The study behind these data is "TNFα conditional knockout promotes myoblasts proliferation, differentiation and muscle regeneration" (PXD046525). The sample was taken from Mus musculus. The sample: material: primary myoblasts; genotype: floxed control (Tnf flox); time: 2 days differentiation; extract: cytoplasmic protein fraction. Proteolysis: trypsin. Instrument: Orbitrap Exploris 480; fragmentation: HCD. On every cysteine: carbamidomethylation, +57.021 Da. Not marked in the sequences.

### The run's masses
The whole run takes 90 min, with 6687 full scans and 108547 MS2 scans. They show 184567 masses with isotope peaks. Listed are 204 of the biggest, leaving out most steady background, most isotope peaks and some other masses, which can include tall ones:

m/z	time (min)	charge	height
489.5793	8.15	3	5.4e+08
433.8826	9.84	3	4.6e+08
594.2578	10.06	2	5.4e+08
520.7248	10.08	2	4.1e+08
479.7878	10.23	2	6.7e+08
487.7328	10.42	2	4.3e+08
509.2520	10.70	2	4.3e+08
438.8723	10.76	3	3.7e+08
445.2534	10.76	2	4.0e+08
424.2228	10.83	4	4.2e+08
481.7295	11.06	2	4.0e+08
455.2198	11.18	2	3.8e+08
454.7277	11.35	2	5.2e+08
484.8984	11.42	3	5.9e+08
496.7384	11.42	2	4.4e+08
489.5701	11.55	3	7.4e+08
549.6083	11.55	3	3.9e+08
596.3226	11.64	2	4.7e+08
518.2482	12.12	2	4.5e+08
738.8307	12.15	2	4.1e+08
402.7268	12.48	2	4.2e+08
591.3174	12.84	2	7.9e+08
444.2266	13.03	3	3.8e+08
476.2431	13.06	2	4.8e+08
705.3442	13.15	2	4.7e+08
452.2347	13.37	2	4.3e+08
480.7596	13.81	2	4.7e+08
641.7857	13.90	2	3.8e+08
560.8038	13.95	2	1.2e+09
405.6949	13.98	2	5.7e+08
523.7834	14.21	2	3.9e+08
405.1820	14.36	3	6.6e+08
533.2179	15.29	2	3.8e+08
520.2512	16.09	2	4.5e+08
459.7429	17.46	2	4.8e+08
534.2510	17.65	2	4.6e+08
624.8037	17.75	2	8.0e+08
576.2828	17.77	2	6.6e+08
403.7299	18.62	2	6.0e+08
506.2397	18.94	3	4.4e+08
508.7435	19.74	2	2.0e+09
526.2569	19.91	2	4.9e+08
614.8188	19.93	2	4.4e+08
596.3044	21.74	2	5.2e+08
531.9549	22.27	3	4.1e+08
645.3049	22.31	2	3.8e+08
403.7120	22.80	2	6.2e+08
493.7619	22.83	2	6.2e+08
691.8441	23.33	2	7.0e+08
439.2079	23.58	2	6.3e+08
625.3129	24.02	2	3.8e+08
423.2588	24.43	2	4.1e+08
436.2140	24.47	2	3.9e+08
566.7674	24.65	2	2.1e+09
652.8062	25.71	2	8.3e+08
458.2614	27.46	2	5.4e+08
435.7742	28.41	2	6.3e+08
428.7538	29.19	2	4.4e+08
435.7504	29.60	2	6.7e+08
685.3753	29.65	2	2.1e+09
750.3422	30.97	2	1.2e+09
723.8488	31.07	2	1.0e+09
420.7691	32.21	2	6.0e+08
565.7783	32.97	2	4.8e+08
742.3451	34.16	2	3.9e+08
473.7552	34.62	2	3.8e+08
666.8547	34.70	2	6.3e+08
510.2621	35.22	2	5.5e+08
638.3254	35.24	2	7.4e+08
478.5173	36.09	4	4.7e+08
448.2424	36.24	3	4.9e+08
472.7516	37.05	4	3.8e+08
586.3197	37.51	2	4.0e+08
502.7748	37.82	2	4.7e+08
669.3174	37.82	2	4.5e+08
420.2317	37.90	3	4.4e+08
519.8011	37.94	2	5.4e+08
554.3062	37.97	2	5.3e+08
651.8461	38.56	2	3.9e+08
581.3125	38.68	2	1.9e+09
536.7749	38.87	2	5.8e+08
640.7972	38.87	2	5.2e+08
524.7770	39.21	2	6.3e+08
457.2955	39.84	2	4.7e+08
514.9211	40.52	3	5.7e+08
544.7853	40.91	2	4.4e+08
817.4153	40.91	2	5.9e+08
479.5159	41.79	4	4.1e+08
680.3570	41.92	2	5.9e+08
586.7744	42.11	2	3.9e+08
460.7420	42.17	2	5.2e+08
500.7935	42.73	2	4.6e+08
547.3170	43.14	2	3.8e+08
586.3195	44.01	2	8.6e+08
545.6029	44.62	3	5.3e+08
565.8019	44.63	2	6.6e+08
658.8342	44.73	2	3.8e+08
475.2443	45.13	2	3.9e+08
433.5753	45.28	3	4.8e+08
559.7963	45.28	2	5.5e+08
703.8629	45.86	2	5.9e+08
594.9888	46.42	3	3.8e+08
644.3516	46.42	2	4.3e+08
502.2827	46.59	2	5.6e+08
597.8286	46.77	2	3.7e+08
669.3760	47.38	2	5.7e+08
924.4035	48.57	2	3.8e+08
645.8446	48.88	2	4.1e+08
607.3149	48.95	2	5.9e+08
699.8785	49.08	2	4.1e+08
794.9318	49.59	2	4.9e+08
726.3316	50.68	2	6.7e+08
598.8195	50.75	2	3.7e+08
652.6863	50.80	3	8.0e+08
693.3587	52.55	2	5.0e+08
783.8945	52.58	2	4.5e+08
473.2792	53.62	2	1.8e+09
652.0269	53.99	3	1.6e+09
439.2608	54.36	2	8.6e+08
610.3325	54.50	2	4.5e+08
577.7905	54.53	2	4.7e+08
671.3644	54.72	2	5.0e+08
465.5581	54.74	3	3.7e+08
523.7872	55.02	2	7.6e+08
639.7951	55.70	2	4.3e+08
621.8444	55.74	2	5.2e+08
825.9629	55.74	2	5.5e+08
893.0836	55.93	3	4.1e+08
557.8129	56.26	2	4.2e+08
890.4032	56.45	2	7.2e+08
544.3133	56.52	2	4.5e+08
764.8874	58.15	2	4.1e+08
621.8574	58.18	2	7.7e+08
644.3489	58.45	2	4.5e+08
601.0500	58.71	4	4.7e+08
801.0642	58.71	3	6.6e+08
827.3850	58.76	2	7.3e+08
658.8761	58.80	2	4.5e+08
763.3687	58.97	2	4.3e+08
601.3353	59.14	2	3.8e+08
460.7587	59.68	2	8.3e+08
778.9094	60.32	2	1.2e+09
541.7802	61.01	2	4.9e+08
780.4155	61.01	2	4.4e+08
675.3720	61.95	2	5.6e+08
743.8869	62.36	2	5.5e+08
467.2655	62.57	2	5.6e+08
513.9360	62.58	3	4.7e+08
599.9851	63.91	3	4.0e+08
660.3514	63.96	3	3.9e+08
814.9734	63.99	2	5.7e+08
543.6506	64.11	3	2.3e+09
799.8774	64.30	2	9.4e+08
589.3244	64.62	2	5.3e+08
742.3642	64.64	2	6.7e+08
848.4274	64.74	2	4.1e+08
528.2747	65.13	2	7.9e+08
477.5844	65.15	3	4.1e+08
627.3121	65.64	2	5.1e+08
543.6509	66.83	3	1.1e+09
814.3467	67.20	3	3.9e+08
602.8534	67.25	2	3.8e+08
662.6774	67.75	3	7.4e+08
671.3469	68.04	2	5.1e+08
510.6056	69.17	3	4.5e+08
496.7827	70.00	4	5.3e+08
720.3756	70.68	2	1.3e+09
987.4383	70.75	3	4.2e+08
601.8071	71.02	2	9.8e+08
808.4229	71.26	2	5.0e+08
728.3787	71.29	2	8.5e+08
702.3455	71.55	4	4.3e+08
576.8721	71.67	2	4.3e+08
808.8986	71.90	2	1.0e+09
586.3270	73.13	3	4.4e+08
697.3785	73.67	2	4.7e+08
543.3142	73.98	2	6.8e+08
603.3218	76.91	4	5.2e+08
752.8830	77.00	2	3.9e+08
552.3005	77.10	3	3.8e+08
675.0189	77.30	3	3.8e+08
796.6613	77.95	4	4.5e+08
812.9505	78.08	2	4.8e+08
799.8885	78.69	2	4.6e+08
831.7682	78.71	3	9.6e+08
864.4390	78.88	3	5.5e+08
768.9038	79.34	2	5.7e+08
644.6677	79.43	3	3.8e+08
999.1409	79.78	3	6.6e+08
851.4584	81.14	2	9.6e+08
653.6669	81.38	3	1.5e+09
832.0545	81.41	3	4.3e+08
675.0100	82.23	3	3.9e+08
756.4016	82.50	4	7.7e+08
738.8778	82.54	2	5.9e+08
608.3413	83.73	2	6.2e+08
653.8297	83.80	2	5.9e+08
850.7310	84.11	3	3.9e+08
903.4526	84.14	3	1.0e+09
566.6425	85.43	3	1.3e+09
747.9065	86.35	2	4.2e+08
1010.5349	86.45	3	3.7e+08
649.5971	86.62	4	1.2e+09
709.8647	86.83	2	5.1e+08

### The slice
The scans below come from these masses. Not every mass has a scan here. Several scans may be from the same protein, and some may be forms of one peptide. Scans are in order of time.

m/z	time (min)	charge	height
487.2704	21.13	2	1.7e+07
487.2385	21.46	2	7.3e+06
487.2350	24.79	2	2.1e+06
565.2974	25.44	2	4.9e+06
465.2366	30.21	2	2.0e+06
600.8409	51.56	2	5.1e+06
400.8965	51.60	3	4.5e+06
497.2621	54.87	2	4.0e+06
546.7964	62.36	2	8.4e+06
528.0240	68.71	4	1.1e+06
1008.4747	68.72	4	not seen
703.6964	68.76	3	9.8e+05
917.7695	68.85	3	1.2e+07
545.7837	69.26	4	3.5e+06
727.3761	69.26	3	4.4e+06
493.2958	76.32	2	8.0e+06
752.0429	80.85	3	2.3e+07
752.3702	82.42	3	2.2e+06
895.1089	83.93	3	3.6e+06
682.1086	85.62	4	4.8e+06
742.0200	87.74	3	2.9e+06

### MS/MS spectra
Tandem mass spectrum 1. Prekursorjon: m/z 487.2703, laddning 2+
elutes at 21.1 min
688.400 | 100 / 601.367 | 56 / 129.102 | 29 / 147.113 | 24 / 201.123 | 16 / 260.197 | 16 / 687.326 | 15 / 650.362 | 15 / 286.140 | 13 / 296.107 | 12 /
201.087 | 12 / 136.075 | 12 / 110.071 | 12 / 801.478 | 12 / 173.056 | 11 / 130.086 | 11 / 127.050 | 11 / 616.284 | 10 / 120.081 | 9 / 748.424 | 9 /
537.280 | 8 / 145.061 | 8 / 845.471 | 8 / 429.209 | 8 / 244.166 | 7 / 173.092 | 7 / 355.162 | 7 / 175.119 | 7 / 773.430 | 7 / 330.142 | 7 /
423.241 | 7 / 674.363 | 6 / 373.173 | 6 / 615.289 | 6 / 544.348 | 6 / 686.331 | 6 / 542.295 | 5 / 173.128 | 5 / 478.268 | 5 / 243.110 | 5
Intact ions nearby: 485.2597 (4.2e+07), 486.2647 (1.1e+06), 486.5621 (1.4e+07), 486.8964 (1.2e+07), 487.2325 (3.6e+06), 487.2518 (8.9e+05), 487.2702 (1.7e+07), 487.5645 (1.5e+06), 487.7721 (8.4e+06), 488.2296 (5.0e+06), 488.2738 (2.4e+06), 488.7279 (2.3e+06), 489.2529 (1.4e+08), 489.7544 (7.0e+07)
Peptide call: GDLSGGQVLK (almost certain, 99%)
Source protein: Heme oxygenase 2 (Hmox2, O70252) (or a close relative)
Interpreted peaks: {"147.113": "y1+", "260.197": "y2+", "544.348": "y5+", "601.367": "y6+", "688.400": "y7+", "801.478": "y8+", "173.056": "b2+", "286.140": "b3+", "373.173": "b4+", "129.102": "y1-H2O+", "130.086": "y1-NH3+", "355.162": "b4-H2O+", "145.061": "a2+", "478.268": "parent-H2O++", "173.128": "int(LS-CO)", "201.123": "int(LS)", "243.110": "int(GGQ)", "330.142": "int(SGGQ)"}

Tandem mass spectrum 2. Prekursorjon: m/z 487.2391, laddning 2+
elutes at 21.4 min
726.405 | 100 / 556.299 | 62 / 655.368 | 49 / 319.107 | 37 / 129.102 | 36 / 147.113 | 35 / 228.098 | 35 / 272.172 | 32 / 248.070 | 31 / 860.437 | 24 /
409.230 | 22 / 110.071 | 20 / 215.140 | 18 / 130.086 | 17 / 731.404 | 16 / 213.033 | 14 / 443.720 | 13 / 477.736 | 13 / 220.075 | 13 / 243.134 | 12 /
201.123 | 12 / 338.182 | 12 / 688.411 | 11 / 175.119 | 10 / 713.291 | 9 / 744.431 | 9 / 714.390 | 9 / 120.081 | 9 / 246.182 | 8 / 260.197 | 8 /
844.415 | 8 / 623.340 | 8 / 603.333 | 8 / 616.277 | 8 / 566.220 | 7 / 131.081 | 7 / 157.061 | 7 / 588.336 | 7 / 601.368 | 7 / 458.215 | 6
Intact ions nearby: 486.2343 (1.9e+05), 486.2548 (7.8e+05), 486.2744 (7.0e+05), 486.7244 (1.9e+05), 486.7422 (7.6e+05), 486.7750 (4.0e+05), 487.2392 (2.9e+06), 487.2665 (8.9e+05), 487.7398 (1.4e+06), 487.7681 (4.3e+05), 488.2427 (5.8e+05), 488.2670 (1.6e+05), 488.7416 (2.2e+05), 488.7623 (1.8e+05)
Peptide call: SCAVFHPR (almost certain, 99%)
Source protein: Coatomer subunit alpha (Copa, Q8CIE6)
Interpreted peaks: {"175.119": "y1+", "272.172": "y2+", "409.230": "y3+", "556.299": "y4+", "655.368": "y5+", "726.405": "y6+", "443.720": "y7++", "248.070": "b2+", "319.107": "b3+", "220.075": "a2+", "110.071": "immonium H", "120.081": "immonium F"}

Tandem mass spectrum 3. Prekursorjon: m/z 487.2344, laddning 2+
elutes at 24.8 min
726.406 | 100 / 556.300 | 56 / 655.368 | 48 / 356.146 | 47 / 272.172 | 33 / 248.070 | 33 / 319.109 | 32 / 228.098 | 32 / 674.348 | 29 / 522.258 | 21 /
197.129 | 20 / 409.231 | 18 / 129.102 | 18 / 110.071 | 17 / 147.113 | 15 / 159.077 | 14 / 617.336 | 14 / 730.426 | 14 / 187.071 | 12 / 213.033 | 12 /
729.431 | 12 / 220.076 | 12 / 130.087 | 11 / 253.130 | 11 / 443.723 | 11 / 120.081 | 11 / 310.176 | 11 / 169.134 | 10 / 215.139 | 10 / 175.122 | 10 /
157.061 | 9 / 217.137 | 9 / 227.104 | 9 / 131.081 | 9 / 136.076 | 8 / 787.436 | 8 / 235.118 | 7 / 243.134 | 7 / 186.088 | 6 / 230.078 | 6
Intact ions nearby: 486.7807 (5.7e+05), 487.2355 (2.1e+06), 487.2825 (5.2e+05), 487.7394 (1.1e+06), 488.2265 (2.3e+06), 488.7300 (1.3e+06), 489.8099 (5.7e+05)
The same precursor as scan 2, but 3 min later. The peaks in common include that scan's b2+, b3+, y2+, y3+, y4+, y5+, y6+ and y7++.
Peptide call: SCAVFHPR (highly likely, 90%)
Source protein: Coatomer subunit alpha (Copa, Q8CIE6)
Interpreted peaks: {"272.172": "y2+", "409.231": "y3+", "556.300": "y4+", "655.368": "y5+", "726.406": "y6+", "443.723": "y7++", "248.070": "b2+", "319.109": "b3+", "220.076": "a2+", "235.118": "int(HP)", "110.071": "immonium H", "120.081": "immonium F"}

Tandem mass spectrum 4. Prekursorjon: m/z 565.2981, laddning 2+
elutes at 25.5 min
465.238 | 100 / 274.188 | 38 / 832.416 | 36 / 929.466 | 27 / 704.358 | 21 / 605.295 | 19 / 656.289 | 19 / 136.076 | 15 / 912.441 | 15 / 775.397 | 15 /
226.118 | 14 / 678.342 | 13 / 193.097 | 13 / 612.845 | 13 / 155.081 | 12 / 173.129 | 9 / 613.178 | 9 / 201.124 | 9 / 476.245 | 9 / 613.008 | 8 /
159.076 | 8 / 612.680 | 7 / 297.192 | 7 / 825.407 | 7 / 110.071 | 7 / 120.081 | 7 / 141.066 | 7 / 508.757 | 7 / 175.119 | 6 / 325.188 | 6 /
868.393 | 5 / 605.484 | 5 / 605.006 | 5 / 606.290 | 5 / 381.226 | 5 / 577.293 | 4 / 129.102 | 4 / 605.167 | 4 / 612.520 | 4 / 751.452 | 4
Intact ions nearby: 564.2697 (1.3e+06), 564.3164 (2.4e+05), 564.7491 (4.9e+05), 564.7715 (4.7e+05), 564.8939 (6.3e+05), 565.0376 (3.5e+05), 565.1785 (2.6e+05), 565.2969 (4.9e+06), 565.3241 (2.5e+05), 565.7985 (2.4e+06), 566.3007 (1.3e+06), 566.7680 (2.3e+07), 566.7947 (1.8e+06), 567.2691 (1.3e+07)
Peptide call: LSPGAVESDVR (almost certain, 99%)
Source protein: Coatomer subunit alpha (Copa, Q8CIE6)
Interpreted peaks: {"175.119": "y1+", "274.188": "y2+", "476.245": "y4+", "605.295": "y5+", "704.358": "y6+", "775.397": "y7+", "832.416": "y8+", "929.466": "y9+", "465.238": "y9++", "508.757": "y10++", "201.124": "b2+", "912.441": "y9-NH3+", "173.129": "a2+", "155.081": "int(PG)", "226.118": "int(PGA)", "325.188": "int(PGAV)"}

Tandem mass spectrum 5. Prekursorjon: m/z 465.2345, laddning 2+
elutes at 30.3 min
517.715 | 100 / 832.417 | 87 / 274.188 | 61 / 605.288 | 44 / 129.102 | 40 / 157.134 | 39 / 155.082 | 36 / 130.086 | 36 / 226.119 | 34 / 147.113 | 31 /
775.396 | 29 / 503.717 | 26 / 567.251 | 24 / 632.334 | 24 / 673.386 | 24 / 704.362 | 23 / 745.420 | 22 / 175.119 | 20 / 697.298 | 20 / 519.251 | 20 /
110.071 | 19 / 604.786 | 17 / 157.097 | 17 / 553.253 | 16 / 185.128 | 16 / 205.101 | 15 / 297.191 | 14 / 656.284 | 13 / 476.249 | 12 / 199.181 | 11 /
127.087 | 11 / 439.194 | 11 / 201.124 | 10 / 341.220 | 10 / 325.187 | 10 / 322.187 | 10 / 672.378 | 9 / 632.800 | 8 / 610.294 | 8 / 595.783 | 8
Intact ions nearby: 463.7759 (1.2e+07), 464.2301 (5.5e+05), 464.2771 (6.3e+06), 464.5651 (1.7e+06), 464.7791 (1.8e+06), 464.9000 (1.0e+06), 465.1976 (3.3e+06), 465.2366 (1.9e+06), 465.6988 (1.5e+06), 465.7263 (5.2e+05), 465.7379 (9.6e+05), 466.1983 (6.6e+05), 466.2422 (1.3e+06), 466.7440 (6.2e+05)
Relative to scan 4, the neutral mass is about 200.13 Da lighter. Recurring here: that scan's y1+, y2+, y4+, y5+, y6+, y7+ and y8+.
Peptide call: PGAVESDVR (highly likely, 90%)
Source protein: Coatomer subunit alpha (Copa, Q8CIE6)
Interpreted peaks: {"175.119": "y1+", "274.188": "y2+", "476.249": "y4+", "605.288": "y5+", "704.362": "y6+", "775.396": "y7+", "832.417": "y8+", "155.082": "b2+", "226.119": "b3+", "325.187": "b4+", "656.284": "b7+", "127.087": "a2+", "297.191": "a4+"}

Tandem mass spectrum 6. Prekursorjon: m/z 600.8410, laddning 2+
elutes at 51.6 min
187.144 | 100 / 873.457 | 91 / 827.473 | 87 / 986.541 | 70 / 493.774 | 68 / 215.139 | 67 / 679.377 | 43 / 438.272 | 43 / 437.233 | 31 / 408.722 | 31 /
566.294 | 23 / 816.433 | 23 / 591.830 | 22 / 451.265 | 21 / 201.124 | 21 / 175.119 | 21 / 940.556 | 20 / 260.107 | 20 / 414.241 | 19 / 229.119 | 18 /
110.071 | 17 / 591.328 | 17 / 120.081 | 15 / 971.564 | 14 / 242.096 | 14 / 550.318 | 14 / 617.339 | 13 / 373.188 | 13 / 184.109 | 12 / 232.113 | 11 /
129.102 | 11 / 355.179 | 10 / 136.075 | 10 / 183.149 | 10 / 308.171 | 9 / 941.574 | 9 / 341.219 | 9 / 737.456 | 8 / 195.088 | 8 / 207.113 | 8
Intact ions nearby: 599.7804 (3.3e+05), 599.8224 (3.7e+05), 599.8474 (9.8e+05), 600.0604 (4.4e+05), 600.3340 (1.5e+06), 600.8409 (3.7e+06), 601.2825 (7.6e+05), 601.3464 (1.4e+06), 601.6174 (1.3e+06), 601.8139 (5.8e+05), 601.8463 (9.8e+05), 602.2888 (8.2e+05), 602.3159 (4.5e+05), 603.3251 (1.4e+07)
Peptide call: TLLGHLDYIR (almost certain, 99%)
Source protein: Coatomer subunit alpha (Copa, Q8CIE6)
Interpreted peaks: {"175.119": "y1+", "451.265": "y3+", "566.294": "y4+", "679.377": "y5+", "816.433": "y6+", "408.722": "y6++", "873.457": "y7+", "437.233": "y7++", "986.541": "y8+", "493.774": "y8++", "550.318": "y9++", "215.139": "b2+", "187.144": "a2+", "591.830": "parent-H2O++", "195.088": "int(GH)", "201.124": "int(LD-CO)", "229.119": "int(LD)", "308.171": "int(LGH)", "110.071": "immonium H", "136.075": "immonium Y"}

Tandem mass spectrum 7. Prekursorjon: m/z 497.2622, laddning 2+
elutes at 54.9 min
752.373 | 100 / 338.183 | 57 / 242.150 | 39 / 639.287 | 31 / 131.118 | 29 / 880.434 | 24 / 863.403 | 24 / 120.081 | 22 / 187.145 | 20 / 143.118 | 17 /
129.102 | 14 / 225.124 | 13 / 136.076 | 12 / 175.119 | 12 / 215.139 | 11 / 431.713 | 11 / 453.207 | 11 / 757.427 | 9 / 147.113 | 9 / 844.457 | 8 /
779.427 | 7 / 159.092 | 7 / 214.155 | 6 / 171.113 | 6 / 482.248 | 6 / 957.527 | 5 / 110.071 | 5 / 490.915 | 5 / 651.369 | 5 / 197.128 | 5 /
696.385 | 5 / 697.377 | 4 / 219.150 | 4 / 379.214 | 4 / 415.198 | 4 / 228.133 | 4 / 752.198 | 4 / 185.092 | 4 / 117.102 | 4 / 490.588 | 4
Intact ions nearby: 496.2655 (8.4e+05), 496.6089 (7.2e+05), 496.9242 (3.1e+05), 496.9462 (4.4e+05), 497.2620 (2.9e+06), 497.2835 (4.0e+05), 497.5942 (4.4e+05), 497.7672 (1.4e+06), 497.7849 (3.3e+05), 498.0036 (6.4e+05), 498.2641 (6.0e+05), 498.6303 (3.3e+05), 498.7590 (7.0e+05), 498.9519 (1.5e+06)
Peptide call: IQLWDYR (almost certain, 99%)
Source protein: Coatomer subunit alpha (Copa, Q8CIE6)
Interpreted peaks: {"175.119": "y1+", "338.183": "y2+", "453.207": "y3+", "639.287": "y4+", "752.373": "y5+", "880.434": "y6+", "242.150": "b2+", "863.403": "y6-NH3+", "431.713": "y6-H2O++", "225.124": "b2-NH3+", "214.155": "a2+", "415.198": "int(LWD)", "136.076": "immonium Y", "159.092": "immonium W"}

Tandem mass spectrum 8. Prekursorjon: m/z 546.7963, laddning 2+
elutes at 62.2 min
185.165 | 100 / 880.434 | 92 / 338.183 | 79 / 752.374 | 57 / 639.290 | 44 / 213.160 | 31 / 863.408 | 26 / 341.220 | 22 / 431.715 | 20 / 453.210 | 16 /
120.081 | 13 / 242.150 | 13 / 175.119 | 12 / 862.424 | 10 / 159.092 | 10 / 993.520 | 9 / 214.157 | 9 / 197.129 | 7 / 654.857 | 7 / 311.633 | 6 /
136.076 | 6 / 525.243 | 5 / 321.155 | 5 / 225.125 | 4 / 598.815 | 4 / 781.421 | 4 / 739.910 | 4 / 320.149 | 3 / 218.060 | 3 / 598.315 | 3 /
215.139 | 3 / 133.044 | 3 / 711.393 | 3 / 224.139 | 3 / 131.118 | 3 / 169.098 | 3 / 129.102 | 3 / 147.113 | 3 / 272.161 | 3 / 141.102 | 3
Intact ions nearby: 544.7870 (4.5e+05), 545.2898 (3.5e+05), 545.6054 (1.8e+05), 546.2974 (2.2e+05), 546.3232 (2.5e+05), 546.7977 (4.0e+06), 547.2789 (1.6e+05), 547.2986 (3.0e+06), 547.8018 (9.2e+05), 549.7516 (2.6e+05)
Against scan 7, the neutral mass is about 99.07 Da heavier. Recurring here: scan 7's y1+, y2+, y3+, y4+, y5+ and y6+. Shifted by that mass: scan 7's b2+ to 341.220 (b3+ here).
Peptide call: VIQLWDYR (almost certain, 99%)
Source protein: Coatomer subunit alpha (Copa, Q8CIE6)
Interpreted peaks: {"175.119": "y1+", "338.183": "y2+", "453.210": "y3+", "639.290": "y4+", "320.149": "y4++", "752.374": "y5+", "880.434": "y6+", "993.520": "y7+", "213.160": "b2+", "341.220": "b3+", "321.155": "y2-NH3+", "311.633": "y4-NH3++", "862.424": "y6-H2O+", "863.408": "y6-NH3+", "431.715": "y6-H2O++", "185.165": "a2+", "214.157": "int(IQ-CO)", "242.150": "int(IQ)", "136.076": "immonium Y", "159.092": "immonium W"}

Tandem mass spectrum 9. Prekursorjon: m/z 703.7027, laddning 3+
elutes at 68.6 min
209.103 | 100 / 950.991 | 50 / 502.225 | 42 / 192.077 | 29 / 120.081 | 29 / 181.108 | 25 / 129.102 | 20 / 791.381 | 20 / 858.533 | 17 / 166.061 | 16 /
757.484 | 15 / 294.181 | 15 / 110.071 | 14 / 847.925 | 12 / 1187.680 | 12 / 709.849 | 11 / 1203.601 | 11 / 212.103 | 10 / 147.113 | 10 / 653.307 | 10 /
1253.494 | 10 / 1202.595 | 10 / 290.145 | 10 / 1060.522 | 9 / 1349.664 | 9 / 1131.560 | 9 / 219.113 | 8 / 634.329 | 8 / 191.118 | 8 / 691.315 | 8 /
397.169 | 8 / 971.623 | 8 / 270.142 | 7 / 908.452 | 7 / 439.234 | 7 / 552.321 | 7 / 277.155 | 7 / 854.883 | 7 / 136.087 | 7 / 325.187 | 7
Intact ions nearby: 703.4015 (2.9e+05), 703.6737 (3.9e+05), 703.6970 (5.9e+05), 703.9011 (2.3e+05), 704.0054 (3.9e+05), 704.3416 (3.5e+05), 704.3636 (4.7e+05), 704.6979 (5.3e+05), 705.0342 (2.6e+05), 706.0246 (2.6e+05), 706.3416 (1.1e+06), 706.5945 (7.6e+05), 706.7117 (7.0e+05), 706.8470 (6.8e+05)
Peptide call: AHPNLNLFAAGHDGGMIVFK (highly likely, 90%)
Source protein: Coatomer subunit alpha (Copa, Q8CIE6)
Interpreted peaks: {"147.113": "y1+", "294.181": "y2+", "1060.522": "y10+", "1131.560": "y11+", "1202.595": "y12+", "1349.664": "y13+", "950.991": "y18++", "634.329": "y18+++", "209.103": "b2+", "908.452": "b18++", "129.102": "y1-H2O+", "277.155": "y2-NH3+", "181.108": "a2+", "191.118": "int(FA-CO)", "212.103": "int(PN)", "219.113": "int(FA)", "325.187": "int(PNL)", "439.234": "int(PNLN)", "110.071": "immonium H", "120.081": "immonium F", "1203.601": "y12+ isotope"}

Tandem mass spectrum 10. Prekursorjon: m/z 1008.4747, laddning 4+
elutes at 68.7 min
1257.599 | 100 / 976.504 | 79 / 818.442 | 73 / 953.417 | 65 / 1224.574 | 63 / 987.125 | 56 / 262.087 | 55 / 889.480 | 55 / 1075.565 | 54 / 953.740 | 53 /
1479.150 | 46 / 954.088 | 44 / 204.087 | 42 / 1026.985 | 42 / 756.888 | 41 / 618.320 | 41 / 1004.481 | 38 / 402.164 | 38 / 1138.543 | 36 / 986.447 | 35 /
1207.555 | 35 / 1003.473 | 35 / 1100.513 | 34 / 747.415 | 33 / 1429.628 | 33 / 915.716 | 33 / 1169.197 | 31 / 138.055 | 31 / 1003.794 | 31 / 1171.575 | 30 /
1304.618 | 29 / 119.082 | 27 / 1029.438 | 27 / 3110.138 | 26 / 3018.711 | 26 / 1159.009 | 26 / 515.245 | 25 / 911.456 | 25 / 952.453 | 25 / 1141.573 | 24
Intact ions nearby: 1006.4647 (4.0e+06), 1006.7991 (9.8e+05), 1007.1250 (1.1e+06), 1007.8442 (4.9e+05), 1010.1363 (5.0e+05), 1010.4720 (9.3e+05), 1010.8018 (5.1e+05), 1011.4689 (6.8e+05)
Peptide call: TCVCVLTGHNHYVMCAQFHPSEDLVVSASLDQTVR (about even, 60%)
Source protein: Coatomer subunit alpha (Copa, Q8CIE6), if the peptide is right
Interpreted peaks: {"618.320": "y5+", "818.442": "y7+", "889.480": "y8+", "976.504": "y9+", "1075.565": "y10+", "262.087": "b2+", "1138.543": "b30+++", "1171.575": "y21-NH3++"}

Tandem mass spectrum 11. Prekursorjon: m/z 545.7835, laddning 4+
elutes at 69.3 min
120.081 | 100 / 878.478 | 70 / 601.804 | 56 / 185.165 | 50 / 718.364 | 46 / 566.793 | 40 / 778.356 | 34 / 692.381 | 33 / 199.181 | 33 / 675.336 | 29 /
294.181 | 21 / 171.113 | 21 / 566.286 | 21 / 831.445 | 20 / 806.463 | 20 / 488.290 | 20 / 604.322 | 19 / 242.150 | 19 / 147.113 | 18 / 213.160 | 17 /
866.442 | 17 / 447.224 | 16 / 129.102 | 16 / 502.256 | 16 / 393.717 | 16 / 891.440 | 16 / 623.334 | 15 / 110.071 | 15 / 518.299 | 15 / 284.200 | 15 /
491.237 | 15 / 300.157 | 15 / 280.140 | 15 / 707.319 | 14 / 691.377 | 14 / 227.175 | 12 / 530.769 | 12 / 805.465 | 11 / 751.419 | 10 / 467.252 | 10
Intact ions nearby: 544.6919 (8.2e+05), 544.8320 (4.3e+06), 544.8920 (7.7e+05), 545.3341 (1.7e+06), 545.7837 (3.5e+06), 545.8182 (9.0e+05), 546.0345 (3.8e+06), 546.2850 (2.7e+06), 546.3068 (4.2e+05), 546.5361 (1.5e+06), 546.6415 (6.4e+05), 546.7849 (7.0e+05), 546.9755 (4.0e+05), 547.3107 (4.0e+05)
Peptide call: AAHPNLNLFAAGHDGGMIVFK (almost certain, 99%)
Source protein: Coatomer subunit alpha (Copa, Q8CIE6)
Interpreted peaks: {"147.113": "y1+", "294.181": "y2+", "751.419": "y7+", "866.442": "y8+", "502.256": "y9++", "530.769": "y10++", "566.286": "y11++", "601.804": "y12++", "675.336": "y13++", "280.140": "b3+", "491.237": "b5+", "604.322": "b6+", "718.364": "b7+", "831.445": "b8+", "129.102": "y1-H2O+", "185.165": "int(IV-CO)", "213.160": "int(IV)", "488.290": "int(LNLF)", "110.071": "immonium H", "120.081": "immonium F"}

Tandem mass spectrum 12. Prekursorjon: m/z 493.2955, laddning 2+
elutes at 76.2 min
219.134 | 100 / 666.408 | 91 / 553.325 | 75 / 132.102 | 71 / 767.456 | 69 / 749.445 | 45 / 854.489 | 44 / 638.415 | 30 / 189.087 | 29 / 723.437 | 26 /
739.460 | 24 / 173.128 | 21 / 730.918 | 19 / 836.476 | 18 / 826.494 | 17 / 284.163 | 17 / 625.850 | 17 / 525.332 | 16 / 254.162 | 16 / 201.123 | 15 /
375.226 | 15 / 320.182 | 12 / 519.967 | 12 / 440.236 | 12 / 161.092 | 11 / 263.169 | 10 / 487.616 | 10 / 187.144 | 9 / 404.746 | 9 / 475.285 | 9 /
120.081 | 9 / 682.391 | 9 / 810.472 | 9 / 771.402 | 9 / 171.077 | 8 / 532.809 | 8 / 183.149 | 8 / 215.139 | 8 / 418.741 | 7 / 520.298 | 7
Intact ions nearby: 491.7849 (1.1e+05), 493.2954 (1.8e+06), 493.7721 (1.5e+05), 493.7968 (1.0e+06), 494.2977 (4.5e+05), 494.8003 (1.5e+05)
Peptide call: RPWILTSL (almost certain, 99%)
Source protein: Coatomer subunit alpha (Copa, Q8CIE6)
Interpreted peaks: {"132.102": "y1+", "219.134": "y2+", "320.182": "y3+", "254.162": "b2+", "440.236": "b3+", "553.325": "b4+", "666.408": "b5+", "767.456": "b6+", "854.489": "b7+", "201.123": "y2-H2O+", "749.445": "b6-H2O+", "375.226": "b6-H2O++", "836.476": "b7-H2O+", "418.741": "b7-H2O++", "525.332": "a4+", "638.415": "a5+", "739.460": "a6+", "826.494": "a7+", "161.092": "int(TS-CO)", "171.077": "int(TS-H2O)", "187.144": "int(LT-CO)", "189.087": "int(TS)", "215.139": "int(LT)"}

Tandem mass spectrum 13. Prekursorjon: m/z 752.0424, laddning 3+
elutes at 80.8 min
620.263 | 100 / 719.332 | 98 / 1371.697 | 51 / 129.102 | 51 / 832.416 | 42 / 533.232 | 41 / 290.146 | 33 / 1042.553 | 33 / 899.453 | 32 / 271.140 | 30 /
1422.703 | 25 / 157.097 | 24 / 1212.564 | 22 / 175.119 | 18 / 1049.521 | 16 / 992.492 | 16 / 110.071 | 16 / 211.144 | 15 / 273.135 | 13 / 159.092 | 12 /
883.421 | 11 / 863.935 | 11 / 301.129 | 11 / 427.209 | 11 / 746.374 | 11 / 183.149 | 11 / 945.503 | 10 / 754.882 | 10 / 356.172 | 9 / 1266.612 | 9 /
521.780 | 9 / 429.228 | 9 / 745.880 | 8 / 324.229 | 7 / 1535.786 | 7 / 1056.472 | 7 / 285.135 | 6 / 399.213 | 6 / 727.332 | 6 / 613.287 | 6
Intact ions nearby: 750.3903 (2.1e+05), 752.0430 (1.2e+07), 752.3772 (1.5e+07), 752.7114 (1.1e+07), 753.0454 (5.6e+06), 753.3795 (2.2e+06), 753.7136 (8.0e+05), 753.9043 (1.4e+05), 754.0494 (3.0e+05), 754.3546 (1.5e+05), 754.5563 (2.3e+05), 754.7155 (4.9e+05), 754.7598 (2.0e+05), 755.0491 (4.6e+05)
Peptide call: GVNWAAFHPTMPLIVSGADDR (almost certain, 99%)
Source protein: Coatomer subunit alpha (Copa, Q8CIE6)
Interpreted peaks: {"175.119": "y1+", "290.146": "y2+", "533.232": "y5+", "620.263": "y6+", "719.332": "y7+", "832.416": "y8+", "945.503": "y9+", "1042.553": "y10+", "521.780": "y10++", "1371.697": "y13+", "754.882": "y14++", "863.935": "y16++", "899.453": "y17++", "992.492": "y18++", "1049.521": "y19++", "157.097": "b2+", "271.140": "b3+", "883.421": "b8+", "1212.564": "b11+", "1422.703": "b13+", "1535.786": "b14+", "745.880": "y14-H2O++", "129.102": "a2+", "183.149": "int(PL-CO)", "211.144": "int(PL)", "273.135": "int(NW-CO)", "285.135": "int(FH)", "301.129": "int(NW)", "324.229": "int(PLI)", "356.172": "int(AFH)", "427.209": "int(AAFH)", "110.071": "immonium H", "159.092": "immonium W"}

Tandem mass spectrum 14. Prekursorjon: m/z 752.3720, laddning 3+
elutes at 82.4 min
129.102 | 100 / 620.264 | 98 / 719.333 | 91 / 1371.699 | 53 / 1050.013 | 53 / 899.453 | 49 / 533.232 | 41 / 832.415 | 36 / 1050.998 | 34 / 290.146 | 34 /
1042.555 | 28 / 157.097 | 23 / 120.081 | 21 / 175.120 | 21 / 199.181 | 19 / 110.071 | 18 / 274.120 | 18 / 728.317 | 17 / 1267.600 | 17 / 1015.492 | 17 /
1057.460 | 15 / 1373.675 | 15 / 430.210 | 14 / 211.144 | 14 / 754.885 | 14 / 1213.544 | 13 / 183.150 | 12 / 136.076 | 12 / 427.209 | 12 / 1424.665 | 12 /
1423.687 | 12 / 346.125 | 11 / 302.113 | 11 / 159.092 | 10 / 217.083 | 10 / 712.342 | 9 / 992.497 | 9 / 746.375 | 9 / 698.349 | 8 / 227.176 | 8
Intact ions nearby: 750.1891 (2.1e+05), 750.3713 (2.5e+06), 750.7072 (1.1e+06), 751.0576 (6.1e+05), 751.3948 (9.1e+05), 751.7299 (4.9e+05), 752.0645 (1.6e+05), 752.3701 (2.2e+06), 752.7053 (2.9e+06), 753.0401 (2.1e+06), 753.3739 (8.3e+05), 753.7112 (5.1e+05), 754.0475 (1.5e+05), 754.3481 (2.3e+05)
Compared with scan 13, the neutral mass is about 0.99 Da heavier. Shared peaks include that scan's y6+, y7+, y8+, y10+, y13+, y14++, y17++ and y18++. Moved by the same mass, divided by the ion's charge: scan 13's b11+ to 1213.544, b13+ to 1423.687, y19++ to 1050.013.
Peptide call: GVN[Deamidated]WAAFHPTMPLIVSGADDR (almost certain, 99%)
Source protein: Coatomer subunit alpha (Copa, Q8CIE6)
Interpreted peaks: {"175.120": "y1+", "290.146": "y2+", "533.232": "y5+", "620.264": "y6+", "719.333": "y7+", "832.415": "y8+", "1042.555": "y10+", "1371.699": "y13+", "754.885": "y14++", "899.453": "y17++", "992.497": "y18++", "1050.013": "y19++", "157.097": "b2+", "1213.544": "b11+", "1423.687": "b13+", "712.342": "b13++", "129.102": "a2+", "746.375": "parent-H2O+++", "183.150": "int(PL-CO)", "199.181": "int(LI-CO)", "211.144": "int(PL)", "227.176": "int(LI)", "274.120": "int(N[Deamidated]W-CO)", "302.113": "int(N[Deamidated]W)", "427.209": "int(AAFH)", "110.071": "immonium H", "120.081": "immonium F", "159.092": "immonium W"}

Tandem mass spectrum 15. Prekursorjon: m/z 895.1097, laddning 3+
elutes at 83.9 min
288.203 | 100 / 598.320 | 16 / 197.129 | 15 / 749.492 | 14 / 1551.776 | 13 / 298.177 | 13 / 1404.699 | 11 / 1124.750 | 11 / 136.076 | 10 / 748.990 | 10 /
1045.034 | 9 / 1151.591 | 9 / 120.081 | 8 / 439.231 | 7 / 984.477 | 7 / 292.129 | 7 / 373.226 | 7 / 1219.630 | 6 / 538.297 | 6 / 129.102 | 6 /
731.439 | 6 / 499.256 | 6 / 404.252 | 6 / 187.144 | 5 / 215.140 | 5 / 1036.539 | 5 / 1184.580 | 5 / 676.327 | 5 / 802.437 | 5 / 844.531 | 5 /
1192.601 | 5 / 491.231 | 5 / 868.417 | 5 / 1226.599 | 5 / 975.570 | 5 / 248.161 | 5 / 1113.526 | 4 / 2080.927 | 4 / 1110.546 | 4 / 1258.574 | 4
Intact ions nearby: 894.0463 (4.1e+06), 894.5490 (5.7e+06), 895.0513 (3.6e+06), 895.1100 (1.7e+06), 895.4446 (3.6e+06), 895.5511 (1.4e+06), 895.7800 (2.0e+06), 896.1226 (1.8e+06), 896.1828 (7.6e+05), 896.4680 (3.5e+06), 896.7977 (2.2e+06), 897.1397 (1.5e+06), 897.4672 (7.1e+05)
Peptide call: HPYDKTAGELNLLDSDLDGDPQIR selected as M+1 (less likely, 25%)
Source protein: Synaptojanin-2 (Synj2, Q9D2G5), if the peptide is right
Interpreted peaks: {"288.203": "y2+", "1226.599": "b11+", "491.231": "b9-H2O++", "676.327": "int(PYDKTA)", "136.076": "immonium Y"}

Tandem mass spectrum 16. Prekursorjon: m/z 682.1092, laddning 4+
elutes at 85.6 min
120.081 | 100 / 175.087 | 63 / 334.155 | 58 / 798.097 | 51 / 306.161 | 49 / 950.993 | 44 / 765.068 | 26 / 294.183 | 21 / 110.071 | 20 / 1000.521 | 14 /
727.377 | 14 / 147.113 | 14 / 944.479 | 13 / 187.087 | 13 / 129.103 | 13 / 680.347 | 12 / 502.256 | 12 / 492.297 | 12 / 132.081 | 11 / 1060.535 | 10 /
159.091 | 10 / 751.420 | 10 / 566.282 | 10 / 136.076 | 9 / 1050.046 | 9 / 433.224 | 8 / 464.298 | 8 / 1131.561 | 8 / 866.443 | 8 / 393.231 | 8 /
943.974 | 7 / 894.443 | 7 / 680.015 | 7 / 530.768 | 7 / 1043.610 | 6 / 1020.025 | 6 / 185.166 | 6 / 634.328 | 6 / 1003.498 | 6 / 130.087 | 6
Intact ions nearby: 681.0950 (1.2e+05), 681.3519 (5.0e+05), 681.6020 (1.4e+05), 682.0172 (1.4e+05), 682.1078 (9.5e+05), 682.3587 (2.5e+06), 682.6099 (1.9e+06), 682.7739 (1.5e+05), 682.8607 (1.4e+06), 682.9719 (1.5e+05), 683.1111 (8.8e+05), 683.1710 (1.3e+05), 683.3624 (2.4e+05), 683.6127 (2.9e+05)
Compared with scan 11, this peptide measures about 545.30 Da heavier. Recurring here: scan 11's y1+, y2+, y7+, y8+, y9++, y10++ and y11++.
Peptide call: FWVLAAHPNLNLFAAGHDGGMIVFK (almost certain, 99%)
Source protein: Coatomer subunit alpha (Copa, Q8CIE6)
Interpreted peaks: {"147.113": "y1+", "294.183": "y2+", "751.420": "y7+", "866.443": "y8+", "1003.498": "y9+", "502.256": "y9++", "1060.535": "y10+", "530.768": "y10++", "1131.561": "y11+", "566.282": "y11++", "950.993": "y18++", "634.328": "y18+++", "680.015": "y19+++", "727.377": "y21+++", "765.068": "y22+++", "798.097": "y23+++", "334.155": "b2+", "433.224": "b3+", "129.103": "y1-H2O+", "130.087": "y1-NH3+", "306.161": "a2+", "110.071": "immonium H", "120.081": "immonium F", "159.091": "immonium W", "680.347": "y19+++ isotope"}

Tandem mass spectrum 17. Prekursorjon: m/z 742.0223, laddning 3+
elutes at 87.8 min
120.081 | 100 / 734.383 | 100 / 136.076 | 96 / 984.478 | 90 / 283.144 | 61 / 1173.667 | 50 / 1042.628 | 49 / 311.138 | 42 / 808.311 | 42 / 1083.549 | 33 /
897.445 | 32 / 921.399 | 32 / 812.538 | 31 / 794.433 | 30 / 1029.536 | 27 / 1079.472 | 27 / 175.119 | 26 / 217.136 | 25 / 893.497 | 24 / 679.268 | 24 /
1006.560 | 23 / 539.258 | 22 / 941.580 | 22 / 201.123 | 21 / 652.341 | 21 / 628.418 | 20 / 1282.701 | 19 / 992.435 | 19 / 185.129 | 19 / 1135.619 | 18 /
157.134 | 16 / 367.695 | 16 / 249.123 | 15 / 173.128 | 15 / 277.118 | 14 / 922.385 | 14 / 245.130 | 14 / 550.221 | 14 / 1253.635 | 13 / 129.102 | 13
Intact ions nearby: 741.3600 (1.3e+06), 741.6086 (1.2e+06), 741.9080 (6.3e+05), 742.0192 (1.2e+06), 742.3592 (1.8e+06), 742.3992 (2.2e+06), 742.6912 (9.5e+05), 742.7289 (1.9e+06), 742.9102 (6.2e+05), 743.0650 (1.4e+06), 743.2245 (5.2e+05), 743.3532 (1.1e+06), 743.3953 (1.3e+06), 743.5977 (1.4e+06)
Peptide call: LATTALYFTYSALEEEMDR (highly likely, 90%)
Source protein: Heme oxygenase 2 (Hmox2, O70252)
Interpreted peaks: {"175.119": "y1+", "550.221": "y4+", "679.268": "y5+", "808.311": "y6+", "921.399": "y7+", "992.435": "y8+", "1079.472": "y9+", "185.129": "b2+", "157.134": "a2+", "120.081": "immonium F", "136.076": "immonium Y"}

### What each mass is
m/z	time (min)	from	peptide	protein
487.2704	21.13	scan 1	GDLSGGQVLK	Hmox2 (or a close relative)
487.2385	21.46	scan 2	SCAVFHPR	Copa
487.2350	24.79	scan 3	SCAVFHPR	Copa
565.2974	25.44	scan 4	LSPGAVESDVR	Copa
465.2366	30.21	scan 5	PGAVESDVR	Copa
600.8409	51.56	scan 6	TLLGHLDYIR	Copa
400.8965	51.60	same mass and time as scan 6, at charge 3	TLLGHLDYIR	Copa
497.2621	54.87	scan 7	IQLWDYR	Copa
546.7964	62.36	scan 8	VIQLWDYR	Copa
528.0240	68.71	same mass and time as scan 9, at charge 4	AHPNLNLFAAGHDGGMIVFK	Copa
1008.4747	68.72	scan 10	TCVCVLTGHNHYVMCAQFHPSEDLVVSASLDQTVR (uncertain)	Copa, if the peptide is right
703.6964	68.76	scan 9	AHPNLNLFAAGHDGGMIVFK	Copa
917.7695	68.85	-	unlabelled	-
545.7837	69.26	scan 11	AAHPNLNLFAAGHDGGMIVFK	Copa
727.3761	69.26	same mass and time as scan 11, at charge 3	AAHPNLNLFAAGHDGGMIVFK	Copa
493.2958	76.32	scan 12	RPWILTSL	Copa
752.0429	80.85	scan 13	GVNWAAFHPTMPLIVSGADDR	Copa
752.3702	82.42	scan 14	GVN[Deamidated]WAAFHPTMPLIVSGADDR	Copa
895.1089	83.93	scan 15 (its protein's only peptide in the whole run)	HPYDKTAGELNLLDSDLDGDPQIR selected as M+1 (only a guess)	Synj2, if the peptide is right (rests on one peptide)
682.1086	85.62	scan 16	FWVLAAHPNLNLFAAGHDGGMIVFK	Copa
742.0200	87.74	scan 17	LATTALYFTYSALEEEMDR	Hmox2

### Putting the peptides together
- Scans 1 and 17: 2 peptides of Heme oxygenase 2 (Hmox2, O70252). These scans cover residues 68-86 and 158-167 of its 315 residues. 1 of the peptides could also come from a close relative.
- Scans 2, 3, 4, 5, 6, 7, 8, 9, 11, 12, 13, 14 and 16: 11 peptides of Coatomer subunit alpha (Copa, Q8CIE6). These scans cover residues 21-28, 32-39, 88-97, 172-182, 207-227, 253-260 and 294-318 of its 1224 residues. Scan 10 may belong here too.